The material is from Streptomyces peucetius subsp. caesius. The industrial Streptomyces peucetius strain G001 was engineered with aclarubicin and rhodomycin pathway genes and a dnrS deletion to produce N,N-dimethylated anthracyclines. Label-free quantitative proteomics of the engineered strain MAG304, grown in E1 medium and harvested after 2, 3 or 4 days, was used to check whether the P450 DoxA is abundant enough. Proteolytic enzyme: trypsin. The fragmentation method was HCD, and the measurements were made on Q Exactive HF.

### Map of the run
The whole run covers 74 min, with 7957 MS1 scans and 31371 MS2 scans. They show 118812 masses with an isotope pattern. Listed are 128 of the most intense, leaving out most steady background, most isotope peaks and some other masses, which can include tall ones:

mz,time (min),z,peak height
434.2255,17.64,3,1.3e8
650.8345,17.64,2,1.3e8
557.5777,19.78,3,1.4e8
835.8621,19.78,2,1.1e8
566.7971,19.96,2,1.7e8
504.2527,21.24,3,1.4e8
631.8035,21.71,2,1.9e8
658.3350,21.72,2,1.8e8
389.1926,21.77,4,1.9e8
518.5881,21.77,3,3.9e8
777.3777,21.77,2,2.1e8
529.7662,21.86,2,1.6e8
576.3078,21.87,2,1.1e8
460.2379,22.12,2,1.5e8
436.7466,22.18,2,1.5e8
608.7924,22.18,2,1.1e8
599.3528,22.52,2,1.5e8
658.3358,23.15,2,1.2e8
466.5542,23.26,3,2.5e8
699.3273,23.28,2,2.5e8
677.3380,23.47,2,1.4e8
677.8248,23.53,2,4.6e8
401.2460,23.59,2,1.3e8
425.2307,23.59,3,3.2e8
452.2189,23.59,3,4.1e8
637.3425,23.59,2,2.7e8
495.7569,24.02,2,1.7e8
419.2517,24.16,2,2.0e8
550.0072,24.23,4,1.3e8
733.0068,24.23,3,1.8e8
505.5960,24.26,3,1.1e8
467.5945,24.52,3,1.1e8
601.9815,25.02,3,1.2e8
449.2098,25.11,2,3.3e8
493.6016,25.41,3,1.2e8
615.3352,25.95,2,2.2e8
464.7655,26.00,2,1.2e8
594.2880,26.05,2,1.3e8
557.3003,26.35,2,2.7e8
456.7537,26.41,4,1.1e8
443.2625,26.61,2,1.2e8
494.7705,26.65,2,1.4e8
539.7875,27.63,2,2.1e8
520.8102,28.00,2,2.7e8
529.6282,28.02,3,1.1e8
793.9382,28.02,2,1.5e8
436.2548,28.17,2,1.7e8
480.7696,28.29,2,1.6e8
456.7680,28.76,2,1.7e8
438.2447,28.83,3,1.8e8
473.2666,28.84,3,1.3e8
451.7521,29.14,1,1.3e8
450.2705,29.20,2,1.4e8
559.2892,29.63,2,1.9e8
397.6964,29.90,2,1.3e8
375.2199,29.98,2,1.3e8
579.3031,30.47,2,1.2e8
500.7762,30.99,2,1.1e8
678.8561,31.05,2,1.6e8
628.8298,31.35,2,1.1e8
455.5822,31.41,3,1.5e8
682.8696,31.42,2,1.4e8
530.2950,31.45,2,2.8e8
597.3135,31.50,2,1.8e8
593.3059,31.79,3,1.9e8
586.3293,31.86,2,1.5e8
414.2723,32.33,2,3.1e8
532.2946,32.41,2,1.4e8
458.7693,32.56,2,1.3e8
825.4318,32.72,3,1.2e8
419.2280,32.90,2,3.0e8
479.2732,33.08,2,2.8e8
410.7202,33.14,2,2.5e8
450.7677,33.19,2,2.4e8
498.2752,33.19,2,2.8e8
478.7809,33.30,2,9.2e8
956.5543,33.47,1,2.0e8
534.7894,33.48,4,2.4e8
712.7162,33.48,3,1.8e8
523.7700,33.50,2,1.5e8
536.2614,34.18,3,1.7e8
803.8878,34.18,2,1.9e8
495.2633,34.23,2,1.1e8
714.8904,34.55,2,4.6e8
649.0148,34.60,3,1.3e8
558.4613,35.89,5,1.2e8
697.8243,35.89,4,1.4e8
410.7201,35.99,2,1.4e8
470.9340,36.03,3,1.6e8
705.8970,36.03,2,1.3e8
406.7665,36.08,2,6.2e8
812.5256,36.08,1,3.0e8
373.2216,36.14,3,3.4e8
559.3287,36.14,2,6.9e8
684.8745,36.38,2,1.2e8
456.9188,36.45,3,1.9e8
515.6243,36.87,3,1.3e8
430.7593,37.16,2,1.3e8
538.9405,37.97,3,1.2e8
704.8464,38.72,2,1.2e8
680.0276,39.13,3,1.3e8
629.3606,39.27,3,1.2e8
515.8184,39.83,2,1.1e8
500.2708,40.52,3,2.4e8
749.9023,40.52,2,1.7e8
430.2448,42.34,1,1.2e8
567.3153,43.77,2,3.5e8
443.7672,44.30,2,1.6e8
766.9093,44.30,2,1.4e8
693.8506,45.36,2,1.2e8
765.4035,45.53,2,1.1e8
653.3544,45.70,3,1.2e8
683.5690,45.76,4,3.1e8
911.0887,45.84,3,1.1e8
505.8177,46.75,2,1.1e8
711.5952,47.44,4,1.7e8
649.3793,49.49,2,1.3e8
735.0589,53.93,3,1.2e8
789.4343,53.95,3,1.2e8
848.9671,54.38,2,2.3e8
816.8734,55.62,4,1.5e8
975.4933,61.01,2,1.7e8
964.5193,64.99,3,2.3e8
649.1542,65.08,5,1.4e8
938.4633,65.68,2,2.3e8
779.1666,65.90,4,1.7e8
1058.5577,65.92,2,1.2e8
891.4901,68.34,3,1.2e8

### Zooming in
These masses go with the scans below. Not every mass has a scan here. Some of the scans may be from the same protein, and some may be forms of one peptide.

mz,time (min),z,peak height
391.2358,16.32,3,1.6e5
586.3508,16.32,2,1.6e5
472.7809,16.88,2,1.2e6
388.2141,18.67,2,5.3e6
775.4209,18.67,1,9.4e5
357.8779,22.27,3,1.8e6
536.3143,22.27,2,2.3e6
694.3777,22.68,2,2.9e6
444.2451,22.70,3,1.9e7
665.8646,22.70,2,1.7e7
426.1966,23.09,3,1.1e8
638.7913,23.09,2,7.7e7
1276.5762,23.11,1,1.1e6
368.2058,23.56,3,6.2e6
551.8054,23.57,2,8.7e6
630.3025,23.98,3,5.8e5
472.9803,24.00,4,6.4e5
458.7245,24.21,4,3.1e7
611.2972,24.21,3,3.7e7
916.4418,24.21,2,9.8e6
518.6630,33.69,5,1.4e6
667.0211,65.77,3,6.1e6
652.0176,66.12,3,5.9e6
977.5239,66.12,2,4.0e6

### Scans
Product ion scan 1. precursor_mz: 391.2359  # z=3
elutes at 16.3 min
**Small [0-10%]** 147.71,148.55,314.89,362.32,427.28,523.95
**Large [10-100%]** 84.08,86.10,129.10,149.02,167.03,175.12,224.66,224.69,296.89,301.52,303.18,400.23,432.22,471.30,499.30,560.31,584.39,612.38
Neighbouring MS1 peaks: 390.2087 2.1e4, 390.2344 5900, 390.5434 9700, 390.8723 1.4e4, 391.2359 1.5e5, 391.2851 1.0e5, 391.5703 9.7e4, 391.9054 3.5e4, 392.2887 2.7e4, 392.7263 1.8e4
Assigned peaks:
* 175.12 = y1 +R
* 303.18 = y2 +Q
* 432.22 = y3 +E
* 560.31 = y4 +K
* 400.23 = b4
* 499.30 = b5 +V
* 612.38 = b6 +I
* 471.30 = a5
* 584.39 = a6
* 84.08 = immonium K-NH3
* 86.10 = immonium L/I
What it could be:
#1 ARATVIKEQR	99%

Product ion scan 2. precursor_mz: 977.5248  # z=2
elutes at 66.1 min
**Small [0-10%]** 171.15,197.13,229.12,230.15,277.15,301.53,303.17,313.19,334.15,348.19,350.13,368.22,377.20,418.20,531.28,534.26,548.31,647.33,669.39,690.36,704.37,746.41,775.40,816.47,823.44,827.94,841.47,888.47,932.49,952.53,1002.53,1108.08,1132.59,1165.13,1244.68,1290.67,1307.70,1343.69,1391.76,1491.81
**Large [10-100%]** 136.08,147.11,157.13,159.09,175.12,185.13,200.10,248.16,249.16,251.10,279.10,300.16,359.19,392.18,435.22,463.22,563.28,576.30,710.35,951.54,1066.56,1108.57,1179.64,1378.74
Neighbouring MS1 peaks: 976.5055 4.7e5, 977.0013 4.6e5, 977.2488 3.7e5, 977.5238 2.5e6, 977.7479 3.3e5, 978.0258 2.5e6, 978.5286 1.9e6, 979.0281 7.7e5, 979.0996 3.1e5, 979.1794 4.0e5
Assigned peaks:
* 147.11 = y1 +K
* 248.16 = y2 +T
* 377.20 = y3 +E
* 563.28 = y4 +W
* 710.35 = y5 +F
* 823.44 = y6 +I
* 951.54 = y7 +K
* 1066.56 = y8 +D
* 1179.64 = y9 +I
* 1307.70 = y10 +Q
* 1378.74 = y11 +A
* 1491.81 = y12 +I
* 746.41 = y12++
* 827.94 = y13++ +Y
* 185.13 = b2 +AL
* 300.16 = b3 +D
* 463.22 = b4 +Y
* 576.30 = b5 +I
* 647.33 = b6 +A
* 775.40 = b7 +Q
* 1244.68 = b11
* 1391.76 = b12 +F
* 230.15 = y2-H2O
* 359.19 = y3-H2O
* 1290.67 = y10-NH3
* 157.13 = a2
* 435.22 = a4
* 548.31 = a5
* 200.10 = int. AQ
* 229.12 = int. LD
* 249.16 = int. YI-CO
* 251.10 = int. DY-CO
* 277.15 = int. YI
* 279.10 = int. DY
* 313.19 = int. IAQ
* 334.15 = int. FW
* 348.19 = int. YIA
* 392.18 = int. LDY
* 136.08 = immonium Y
* 159.09 = immonium W
What it could be:
#1 ALDYIAQIDKIFWETK	99%

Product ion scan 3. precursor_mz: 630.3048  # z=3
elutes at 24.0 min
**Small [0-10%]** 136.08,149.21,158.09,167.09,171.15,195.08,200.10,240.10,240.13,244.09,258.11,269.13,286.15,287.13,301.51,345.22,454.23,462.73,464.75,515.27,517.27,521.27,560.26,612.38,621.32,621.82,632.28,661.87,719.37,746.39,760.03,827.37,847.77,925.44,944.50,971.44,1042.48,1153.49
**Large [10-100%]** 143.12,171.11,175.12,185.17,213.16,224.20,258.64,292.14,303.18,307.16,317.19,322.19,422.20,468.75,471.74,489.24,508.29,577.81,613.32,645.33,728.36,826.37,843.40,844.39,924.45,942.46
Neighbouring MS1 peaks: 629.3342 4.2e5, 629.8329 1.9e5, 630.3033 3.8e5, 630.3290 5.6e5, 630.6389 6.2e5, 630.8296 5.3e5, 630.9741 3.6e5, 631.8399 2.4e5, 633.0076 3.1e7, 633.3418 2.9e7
Assigned peaks:
* 175.12 = y1 +R
* 322.19 = y2 +F
* 258.64 = y3++ +H[+57.0215]
* 613.32 = y4 +P
* 307.16 = y4++
* 971.44 = y7 +NED
* 171.11 = b2 +AV
* 719.37 = b6
* 158.09 = y1-NH3
* 143.12 = a2
* 136.08 = immonium Y
What it could be:
#1 AVQEKYQANEDPH[+57.0215]FR	90%

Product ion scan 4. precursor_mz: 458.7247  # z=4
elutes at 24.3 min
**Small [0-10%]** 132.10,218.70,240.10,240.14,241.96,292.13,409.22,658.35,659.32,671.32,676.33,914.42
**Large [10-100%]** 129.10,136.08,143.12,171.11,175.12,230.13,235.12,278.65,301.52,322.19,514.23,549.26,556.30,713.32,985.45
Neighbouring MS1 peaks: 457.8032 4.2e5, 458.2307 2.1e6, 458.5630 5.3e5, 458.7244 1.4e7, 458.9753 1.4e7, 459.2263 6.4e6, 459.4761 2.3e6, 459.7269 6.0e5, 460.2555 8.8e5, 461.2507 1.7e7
Against scan 3, the neutral mass is about 57.02 Da lighter. Shared peaks include that scan's b2, y1 and y2. Shifted by that mass, divided by the ion's charge: that scan's y3++ to 230.13, y7 to 914.42.
Assigned peaks:
* 175.12 = y1 +R
* 322.19 = y2 +F
* 230.13 = y3++ +H
* 671.32 = y5 +DP
* 914.42 = y7 +NE
* 985.45 = y8 +A
* 171.11 = b2 +AV
* 556.30 = b5 +QEK
* 278.65 = b5++
* 143.12 = a2
* 235.12 = int. PH
* 292.13 = int. YQ
* 549.26 = int. QEKY
* 136.08 = immonium Y
What it could be:
#1 AVQEKYQANEDPHFR	99%

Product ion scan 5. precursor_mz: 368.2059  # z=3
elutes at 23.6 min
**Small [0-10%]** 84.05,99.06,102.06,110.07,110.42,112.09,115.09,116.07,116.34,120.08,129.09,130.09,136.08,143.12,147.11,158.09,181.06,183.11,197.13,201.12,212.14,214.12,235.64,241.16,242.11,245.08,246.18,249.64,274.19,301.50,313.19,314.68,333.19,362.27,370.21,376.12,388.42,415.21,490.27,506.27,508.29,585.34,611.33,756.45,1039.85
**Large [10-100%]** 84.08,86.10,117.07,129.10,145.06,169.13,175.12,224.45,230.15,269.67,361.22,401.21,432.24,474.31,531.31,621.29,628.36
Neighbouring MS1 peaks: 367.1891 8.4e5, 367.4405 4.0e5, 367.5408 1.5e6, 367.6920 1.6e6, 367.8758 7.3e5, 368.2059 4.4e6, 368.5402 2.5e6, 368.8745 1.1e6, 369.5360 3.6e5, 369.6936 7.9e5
Assigned peaks:
* 175.12 = y1 +R
* 432.24 = y3 +AW
* 531.31 = y4 +V
* 628.36 = y5 +P
* 314.68 = y5++
* 756.45 = y6 +K
* 508.29 = y9++ +GTT
* 145.06 = b2 +SG
* 158.09 = y1-NH3
* 415.21 = y3-NH3
* 611.33 = y5-NH3
* 370.21 = y6-NH3++
* 117.07 = a2
* 84.08 = immonium K-NH3
* 112.09 = immonium R-NH3
What it could be:
#1 SGTTKPVAWR	99%

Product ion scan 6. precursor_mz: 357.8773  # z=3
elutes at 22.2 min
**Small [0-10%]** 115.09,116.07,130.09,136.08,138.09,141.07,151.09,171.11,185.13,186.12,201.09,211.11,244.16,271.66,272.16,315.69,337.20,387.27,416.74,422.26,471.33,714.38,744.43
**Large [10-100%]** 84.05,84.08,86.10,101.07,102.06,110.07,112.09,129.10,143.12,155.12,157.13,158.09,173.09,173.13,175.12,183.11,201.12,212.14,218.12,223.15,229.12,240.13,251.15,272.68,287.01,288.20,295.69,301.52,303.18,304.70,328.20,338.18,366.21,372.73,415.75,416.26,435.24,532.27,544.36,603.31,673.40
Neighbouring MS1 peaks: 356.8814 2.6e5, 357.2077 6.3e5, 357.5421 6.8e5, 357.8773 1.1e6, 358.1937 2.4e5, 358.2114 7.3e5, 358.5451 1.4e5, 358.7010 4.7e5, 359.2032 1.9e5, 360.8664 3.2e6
Assigned peaks:
* 175.12 = y1 +R
* 303.18 = y2 +Q
* 416.26 = y3 +L
* 544.36 = y4 +K
* 272.68 = y4++
* 673.40 = y5 +E
* 337.20 = y5++
* 744.43 = y6 +A
* 372.73 = y6++
* 422.26 = y7++ +V
* 229.12 = b2 +EV
* 158.09 = y1-NH3
* 328.20 = y5-H2O++
* 211.11 = b2-H2O
* 102.06 = a1
* 201.12 = a2
* 84.05 = immonium E-H2O
* 84.08 = immonium K-NH3
* 86.10 = immonium L/I
* 101.07 = immonium Q
* 112.09 = immonium R-NH3
What it could be:
#1 EVVAEKLQR	99%

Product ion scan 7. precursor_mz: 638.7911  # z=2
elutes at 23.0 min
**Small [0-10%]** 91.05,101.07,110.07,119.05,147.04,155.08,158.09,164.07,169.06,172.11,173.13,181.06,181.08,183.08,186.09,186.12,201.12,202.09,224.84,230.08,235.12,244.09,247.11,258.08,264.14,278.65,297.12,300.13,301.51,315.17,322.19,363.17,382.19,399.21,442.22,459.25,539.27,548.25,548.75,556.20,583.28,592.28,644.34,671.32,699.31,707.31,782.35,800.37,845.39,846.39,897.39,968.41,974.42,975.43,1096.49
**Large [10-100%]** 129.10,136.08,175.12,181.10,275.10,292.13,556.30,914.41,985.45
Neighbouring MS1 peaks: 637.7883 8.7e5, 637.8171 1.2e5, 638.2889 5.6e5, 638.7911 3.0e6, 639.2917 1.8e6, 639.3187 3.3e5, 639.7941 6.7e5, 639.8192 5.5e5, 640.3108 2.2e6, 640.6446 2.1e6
Against scan 4, this peptide measures about 555.30 Da lighter. Shared peaks include scan 4's y1, y2, y5, y7 and y8.
Assigned peaks:
* 175.12 = y1 +R
* 322.19 = y2 +F
* 459.25 = y3 +H
* 556.30 = y4 +P
* 671.32 = y5 +D
* 800.37 = y6 +E
* 914.41 = y7 +N
* 985.45 = y8 +A
* 292.13 = b2 +YQ
* 363.17 = b3 +A
* 158.09 = y1-NH3
* 442.22 = y3-NH3
* 539.27 = y4-NH3
* 782.35 = y6-H2O
* 897.39 = y7-NH3
* 1096.49 = y9-NH3
* 548.25 = y9-H2O++
* 548.75 = y9-NH3++
* 275.10 = b2-NH3
* 264.14 = a2
* 186.09 = int. AN
* 235.12 = int. PH
* 244.09 = int. NE
* 382.19 = int. PHF
* 101.07 = immonium Q
* 110.07 = immonium H
* 136.08 = immonium Y
What it could be:
#1 YQANEDPHFR	99%

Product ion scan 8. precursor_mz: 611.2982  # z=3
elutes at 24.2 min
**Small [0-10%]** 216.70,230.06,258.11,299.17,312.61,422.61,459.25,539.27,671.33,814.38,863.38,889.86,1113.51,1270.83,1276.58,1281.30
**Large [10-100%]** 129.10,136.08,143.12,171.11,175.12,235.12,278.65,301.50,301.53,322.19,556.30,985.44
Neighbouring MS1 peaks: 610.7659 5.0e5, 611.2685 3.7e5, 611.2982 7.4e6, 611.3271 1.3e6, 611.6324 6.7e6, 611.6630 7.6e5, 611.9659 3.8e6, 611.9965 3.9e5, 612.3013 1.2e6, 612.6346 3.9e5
Same neutral mass as scan 4, in a different charge state and at about the same time. The peaks in common include scan 4's b2, y1, y2, y5 and y8.
Assigned peaks:
* 175.12 = y1 +R
* 322.19 = y2 +F
* 459.25 = y3 +H
* 671.33 = y5 +DP
* 985.44 = y8 +ANE
* 1113.51 = y9 +Q
* 171.11 = b2 +AV
* 299.17 = b3 +Q
* 1276.58 = b11
* 143.12 = a2
* 235.12 = int. PH
* 258.11 = int. QE
* 136.08 = immonium Y
What it could be:
#1 AVQEKYQANEDPHFR	99%

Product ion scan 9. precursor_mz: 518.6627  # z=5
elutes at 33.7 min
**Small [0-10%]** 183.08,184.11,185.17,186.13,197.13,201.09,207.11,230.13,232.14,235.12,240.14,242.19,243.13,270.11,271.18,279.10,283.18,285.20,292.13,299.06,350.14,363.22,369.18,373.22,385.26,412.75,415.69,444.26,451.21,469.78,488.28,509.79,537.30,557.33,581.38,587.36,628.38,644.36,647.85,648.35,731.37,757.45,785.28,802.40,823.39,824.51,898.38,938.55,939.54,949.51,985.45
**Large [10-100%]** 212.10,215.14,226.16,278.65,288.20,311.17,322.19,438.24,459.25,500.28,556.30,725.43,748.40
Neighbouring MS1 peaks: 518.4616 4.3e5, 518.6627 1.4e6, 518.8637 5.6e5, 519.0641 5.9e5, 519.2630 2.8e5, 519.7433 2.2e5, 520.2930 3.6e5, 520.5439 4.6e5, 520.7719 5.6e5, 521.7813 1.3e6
Assigned peaks:
* 322.19 = y2 +FR
* 459.25 = y3 +H
* 230.13 = y3++
* 556.30 = y4 +P
* 278.65 = y4++
* 985.45 = y8
* 243.13 = b2 +IE
* 647.85 = b12-H2O++
* 648.35 = b12-NH3++
* 215.14 = a2
What it could be:
#1 IEAESVKAVQEKYQANEDPHFR at M+1	85%
#2 none of these	15%

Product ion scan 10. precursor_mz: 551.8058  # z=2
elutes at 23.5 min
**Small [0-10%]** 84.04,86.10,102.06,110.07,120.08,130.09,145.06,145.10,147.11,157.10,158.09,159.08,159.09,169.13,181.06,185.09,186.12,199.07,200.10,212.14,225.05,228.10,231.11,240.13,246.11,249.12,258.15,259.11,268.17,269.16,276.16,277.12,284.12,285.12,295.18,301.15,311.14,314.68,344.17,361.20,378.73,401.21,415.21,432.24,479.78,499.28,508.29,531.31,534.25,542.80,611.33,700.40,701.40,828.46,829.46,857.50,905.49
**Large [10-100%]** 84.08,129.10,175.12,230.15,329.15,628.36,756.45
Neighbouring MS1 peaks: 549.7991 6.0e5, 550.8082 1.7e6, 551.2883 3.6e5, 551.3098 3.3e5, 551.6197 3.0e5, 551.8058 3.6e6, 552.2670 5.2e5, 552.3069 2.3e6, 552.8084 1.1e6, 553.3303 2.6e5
Same neutral mass as scan 5, at another charge and at about the same time. Shared peaks include that scan's b2, y1, y3, y5, y5++, y6 and y9++.
Assigned peaks:
* 175.12 = y1 +R
* 361.20 = y2 +W
* 432.24 = y3 +A
* 628.36 = y5 +PV
* 314.68 = y5++
* 756.45 = y6 +K
* 378.73 = y6++
* 857.50 = y7 +T
* 479.78 = y8++ +T
* 508.29 = y9++ +G
* 145.06 = b2 +SG
* 246.11 = b3 +T
* 158.09 = y1-NH3
* 344.17 = y2-NH3
* 415.21 = y3-NH3
* 611.33 = y5-NH3
* 499.28 = y9-H2O++
* 228.10 = b3-H2O
* 329.15 = b4-H2O
* 542.80 = parent-H2O++
* 159.08 = int. GT
* 212.14 = int. TK-H2O
* 230.15 = int. TK
* 268.17 = int. PVA
* 84.08 = immonium K-NH3
* 159.09 = immonium W
What it could be:
#1 SGTTKPVAWR	99%

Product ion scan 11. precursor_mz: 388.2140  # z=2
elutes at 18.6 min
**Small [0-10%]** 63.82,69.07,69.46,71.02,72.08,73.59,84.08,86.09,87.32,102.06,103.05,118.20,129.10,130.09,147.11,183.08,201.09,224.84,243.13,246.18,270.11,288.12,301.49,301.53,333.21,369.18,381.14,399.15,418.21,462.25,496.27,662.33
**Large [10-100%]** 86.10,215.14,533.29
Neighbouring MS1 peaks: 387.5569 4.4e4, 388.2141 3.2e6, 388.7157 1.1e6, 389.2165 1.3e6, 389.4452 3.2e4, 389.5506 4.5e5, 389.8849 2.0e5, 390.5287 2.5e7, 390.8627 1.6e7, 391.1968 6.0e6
Assigned peaks:
* 147.11 = y1 +K
* 246.18 = y2 +V
* 333.21 = y3 +S
* 462.25 = y4 +E
* 533.29 = y5 +A
* 662.33 = y6 +E
* 243.13 = b2 +IE
* 129.10 = y1-H2O
* 130.09 = y1-NH3
* 215.14 = a2
* 183.08 = int. EA-H2O
* 201.09 = int. EA
* 270.11 = int. AES-H2O
* 288.12 = int. AES
* 72.08 = immonium V
* 84.08 = immonium K-NH3
* 86.10 = immonium L/I
* 102.06 = immonium E
What it could be:
#1 IEAESVK	99%

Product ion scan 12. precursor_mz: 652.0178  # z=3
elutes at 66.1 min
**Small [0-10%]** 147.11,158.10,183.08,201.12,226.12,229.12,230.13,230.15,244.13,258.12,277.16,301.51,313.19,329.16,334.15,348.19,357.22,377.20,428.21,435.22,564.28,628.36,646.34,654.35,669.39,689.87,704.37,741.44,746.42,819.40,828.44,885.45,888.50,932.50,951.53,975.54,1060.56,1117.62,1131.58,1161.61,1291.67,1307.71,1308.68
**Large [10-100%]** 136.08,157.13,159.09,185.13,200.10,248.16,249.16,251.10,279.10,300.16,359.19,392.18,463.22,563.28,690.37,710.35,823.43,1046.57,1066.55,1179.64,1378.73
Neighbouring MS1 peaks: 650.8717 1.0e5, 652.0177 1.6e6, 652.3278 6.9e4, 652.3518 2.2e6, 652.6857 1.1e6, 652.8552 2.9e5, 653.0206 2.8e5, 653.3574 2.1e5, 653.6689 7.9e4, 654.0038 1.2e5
The same neutral mass as scan 2, in a different charge state and at about the same time. Recurring here: scan 2's y5, y6, y7, y8, y9, y10, y11 and y12++.
Assigned peaks:
* 147.11 = y1 +K
* 248.16 = y2 +T
* 377.20 = y3 +E
* 563.28 = y4 +W
* 710.35 = y5 +F
* 823.43 = y6 +I
* 951.53 = y7 +K
* 1066.55 = y8 +D
* 1179.64 = y9 +I
* 1307.71 = y10 +Q
* 654.35 = y10++
* 1378.73 = y11 +A
* 689.87 = y11++
* 746.42 = y12++ +I
* 885.45 = y14++ +DY
* 185.13 = b2 +AL
* 300.16 = b3 +D
* 463.22 = b4 +Y
* 230.15 = y2-H2O
* 359.19 = y3-H2O
* 1161.61 = y9-H2O
* 157.13 = a2
* 435.22 = a4
* 646.34 = parent-NH3+++
* 200.10 = int. AQ
* 201.12 = int. LD-CO
* 229.12 = int. LD
* 244.13 = int. DK
* 249.16 = int. YI-CO
* 251.10 = int. DY-CO
* 277.16 = int. YI
* 279.10 = int. DY
* 313.19 = int. IAQ
* 334.15 = int. FW
* 348.19 = int. YIA
* 357.22 = int. IDK
* 392.18 = int. LDY
* 428.21 = int. AQID
* 136.08 = immonium Y
* 159.09 = immonium W
What it could be:
#1 ALDYIAQIDKIFWETK	99%

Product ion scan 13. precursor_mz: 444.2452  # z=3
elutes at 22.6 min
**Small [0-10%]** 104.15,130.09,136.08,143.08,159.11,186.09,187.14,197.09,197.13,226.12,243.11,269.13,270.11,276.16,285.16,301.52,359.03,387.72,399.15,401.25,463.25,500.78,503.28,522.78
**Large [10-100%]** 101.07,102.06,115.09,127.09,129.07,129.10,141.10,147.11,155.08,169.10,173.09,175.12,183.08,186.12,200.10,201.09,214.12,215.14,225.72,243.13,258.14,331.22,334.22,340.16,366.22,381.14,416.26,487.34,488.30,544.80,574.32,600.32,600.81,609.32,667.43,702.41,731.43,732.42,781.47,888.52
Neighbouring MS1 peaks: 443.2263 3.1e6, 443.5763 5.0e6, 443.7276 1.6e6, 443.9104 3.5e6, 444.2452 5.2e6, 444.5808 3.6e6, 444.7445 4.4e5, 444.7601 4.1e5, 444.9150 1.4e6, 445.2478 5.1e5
Compared with scan 11, this peptide measures about 555.30 Da heavier. Shared peaks include that scan's b2 and y1. Moved by the same mass: that scan's y3 to 888.52 (y8 here).
Assigned peaks:
* 147.11 = y1 +K
* 276.16 = y2 +E
* 503.28 = y4 +VQ
* 574.32 = y5 +A
* 702.41 = y6 +K
* 401.25 = y7++ +V
* 888.52 = y8 +S
* 544.80 = y10++ +AE
* 609.32 = y11++ +E
* 243.13 = b2 +IE
* 129.10 = y1-H2O
* 130.09 = y1-NH3
* 258.14 = y2-H2O
* 600.32 = y11-H2O++
* 600.81 = y11-NH3++
* 215.14 = a2
* 101.07 = immonium Q
* 102.06 = immonium E
What it could be:
#1 IEAESVKAVQEK	99%

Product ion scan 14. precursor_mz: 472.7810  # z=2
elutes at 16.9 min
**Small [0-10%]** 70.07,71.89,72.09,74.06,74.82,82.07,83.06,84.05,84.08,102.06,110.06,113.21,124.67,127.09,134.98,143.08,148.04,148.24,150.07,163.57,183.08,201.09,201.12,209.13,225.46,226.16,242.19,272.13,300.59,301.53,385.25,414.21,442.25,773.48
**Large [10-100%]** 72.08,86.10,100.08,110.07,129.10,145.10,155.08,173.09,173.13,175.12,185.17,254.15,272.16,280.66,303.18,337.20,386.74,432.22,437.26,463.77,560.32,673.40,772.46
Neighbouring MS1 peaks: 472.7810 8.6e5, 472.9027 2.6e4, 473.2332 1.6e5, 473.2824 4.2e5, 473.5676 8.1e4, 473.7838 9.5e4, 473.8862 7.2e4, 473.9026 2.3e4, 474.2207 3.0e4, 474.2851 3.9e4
Relative to scan 1, this peptide measures about 227.14 Da lighter. Recurring here: scan 1's y1, y2, y3 and y4. Moved by the same mass: scan 1's b4 to 173.09 (b2 here), b5 to 272.16 (b3 here).
Assigned peaks:
* 175.12 = y1 +R
* 303.18 = y2 +Q
* 432.22 = y3 +E
* 560.32 = y4 +K
* 280.66 = y4++
* 673.40 = y5 +I
* 337.20 = y5++
* 772.46 = y6 +V
* 386.74 = y6++
* 437.26 = y7++ +T
* 173.09 = b2 +AT
* 272.16 = b3 +V
* 414.21 = y3-H2O
* 155.08 = b2-H2O
* 254.15 = b3-H2O
* 145.10 = a2
* 463.77 = parent-H2O++
* 173.13 = int. TV-CO
* 201.12 = int. TV
* 242.19 = int. IK
* 72.08 = immonium V
* 74.06 = immonium T
* 84.05 = immonium E-H2O
* 84.08 = immonium K-NH3
* 86.10 = immonium L/I
* 102.06 = immonium E
What it could be:
#1 ATVIKEQR	99%

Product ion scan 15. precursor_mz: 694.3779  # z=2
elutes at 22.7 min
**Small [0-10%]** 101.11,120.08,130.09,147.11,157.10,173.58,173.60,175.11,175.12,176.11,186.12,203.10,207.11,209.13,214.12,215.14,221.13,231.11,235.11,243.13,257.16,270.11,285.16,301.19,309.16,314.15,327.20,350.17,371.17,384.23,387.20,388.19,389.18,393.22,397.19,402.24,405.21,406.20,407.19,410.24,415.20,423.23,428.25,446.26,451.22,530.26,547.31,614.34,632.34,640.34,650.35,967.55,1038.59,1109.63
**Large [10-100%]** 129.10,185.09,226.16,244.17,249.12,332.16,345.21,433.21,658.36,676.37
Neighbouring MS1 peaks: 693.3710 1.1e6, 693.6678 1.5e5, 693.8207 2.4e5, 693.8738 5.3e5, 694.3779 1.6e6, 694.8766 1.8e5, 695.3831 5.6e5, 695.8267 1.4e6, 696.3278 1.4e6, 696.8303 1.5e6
Assigned peaks:
* 147.11 = y1 +K
* 244.17 = y2 +P
* 345.21 = y3 +T
* 446.26 = y4 +T
* 129.10 = y1-H2O
* 130.09 = y1-NH3
* 226.16 = y2-H2O
* 327.20 = y3-H2O
* 428.25 = y4-H2O
* 270.11 = b3-H2O
* 101.11 = immonium K
What it could be:
#1 SEADVLLNVTTPK at M+1	40%
#2 none of these	60%

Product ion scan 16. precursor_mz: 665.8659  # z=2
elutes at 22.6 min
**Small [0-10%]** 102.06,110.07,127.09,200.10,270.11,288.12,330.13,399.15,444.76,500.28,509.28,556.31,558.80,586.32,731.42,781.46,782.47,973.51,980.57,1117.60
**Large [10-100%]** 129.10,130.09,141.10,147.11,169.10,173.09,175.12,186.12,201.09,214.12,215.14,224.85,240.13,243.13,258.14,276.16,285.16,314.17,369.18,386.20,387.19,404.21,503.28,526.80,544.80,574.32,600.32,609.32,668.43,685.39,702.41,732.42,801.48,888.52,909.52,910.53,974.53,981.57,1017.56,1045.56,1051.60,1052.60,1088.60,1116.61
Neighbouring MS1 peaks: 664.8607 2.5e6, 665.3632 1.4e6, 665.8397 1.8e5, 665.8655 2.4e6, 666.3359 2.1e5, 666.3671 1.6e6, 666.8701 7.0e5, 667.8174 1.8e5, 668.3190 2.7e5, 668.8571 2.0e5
The same neutral mass as scan 13, at another charge and at about the same time. Shared peaks include that scan's y1, y2, y4, y5, y6, y8, y10++ and y11++.
Assigned peaks:
* 147.11 = y1 +K
* 276.16 = y2 +E
* 404.21 = y3 +Q
* 503.28 = y4 +V
* 574.32 = y5 +A
* 702.41 = y6 +K
* 801.48 = y7 +V
* 888.52 = y8 +S
* 444.76 = y8++
* 1017.56 = y9 +E
* 509.28 = y9++
* 1088.60 = y10 +A
* 544.80 = y10++
* 609.32 = y11++ +E
* 243.13 = b2 +IE
* 314.17 = b3 +A
* 129.10 = y1-H2O
* 130.09 = y1-NH3
* 258.14 = y2-H2O
* 386.20 = y3-H2O
* 387.19 = y3-NH3
* 556.31 = y5-H2O
* 685.39 = y6-NH3
* 500.28 = y9-H2O++
* 600.32 = y11-H2O++
* 215.14 = a2
* 173.09 = int. EA-CO
* 201.09 = int. EA
* 270.11 = int. AES-H2O
* 288.12 = int. AES
* 330.13 = int. EAE
* 102.06 = immonium E
What it could be:
#1 IEAESVKAVQEK	99%

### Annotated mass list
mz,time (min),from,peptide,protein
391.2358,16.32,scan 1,ARATVIKEQR,sodN
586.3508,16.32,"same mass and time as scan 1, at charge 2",ARATVIKEQR,sodN
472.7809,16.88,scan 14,ATVIKEQR,sodN
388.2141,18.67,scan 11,IEAESVK,sodN
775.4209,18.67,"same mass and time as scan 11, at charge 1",IEAESVK,sodN
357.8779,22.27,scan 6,EVVAEKLQR,-
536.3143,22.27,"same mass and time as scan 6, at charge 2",EVVAEKLQR,-
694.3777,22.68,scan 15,SEADVLLNVTTPK at M+1 (only a guess),-
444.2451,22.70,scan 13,IEAESVKAVQEK,sodN
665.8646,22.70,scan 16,IEAESVKAVQEK,sodN
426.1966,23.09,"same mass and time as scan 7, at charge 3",YQANEDPHFR,sodN
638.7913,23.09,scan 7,YQANEDPHFR,sodN
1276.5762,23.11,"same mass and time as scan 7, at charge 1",YQANEDPHFR,sodN
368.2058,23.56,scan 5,SGTTKPVAWR,-
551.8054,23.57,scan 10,SGTTKPVAWR,-
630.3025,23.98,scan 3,AVQEKYQANEDPH[+57.0215]FR,sodN
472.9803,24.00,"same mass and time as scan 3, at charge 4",AVQEKYQANEDPH[+57.0215]FR,sodN
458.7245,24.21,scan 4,AVQEKYQANEDPHFR,sodN
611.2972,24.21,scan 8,AVQEKYQANEDPHFR,sodN
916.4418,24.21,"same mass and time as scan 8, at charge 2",AVQEKYQANEDPHFR,sodN
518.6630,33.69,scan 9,IEAESVKAVQEKYQANEDPHFR at M+1,sodN
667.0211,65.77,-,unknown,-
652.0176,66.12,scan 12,ALDYIAQIDKIFWETK,sodN
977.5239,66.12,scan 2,ALDYIAQIDKIFWETK,sodN

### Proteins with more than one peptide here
- Scans 1, 2, 3, 4, 7, 8, 9, 11, 12, 13, 14 and 16: 8 peptides of Superoxide dismutase, Ni (sodN, A0ABY6IBF2). These scans cover residues 30-61 and 114-129 of its 131 residues.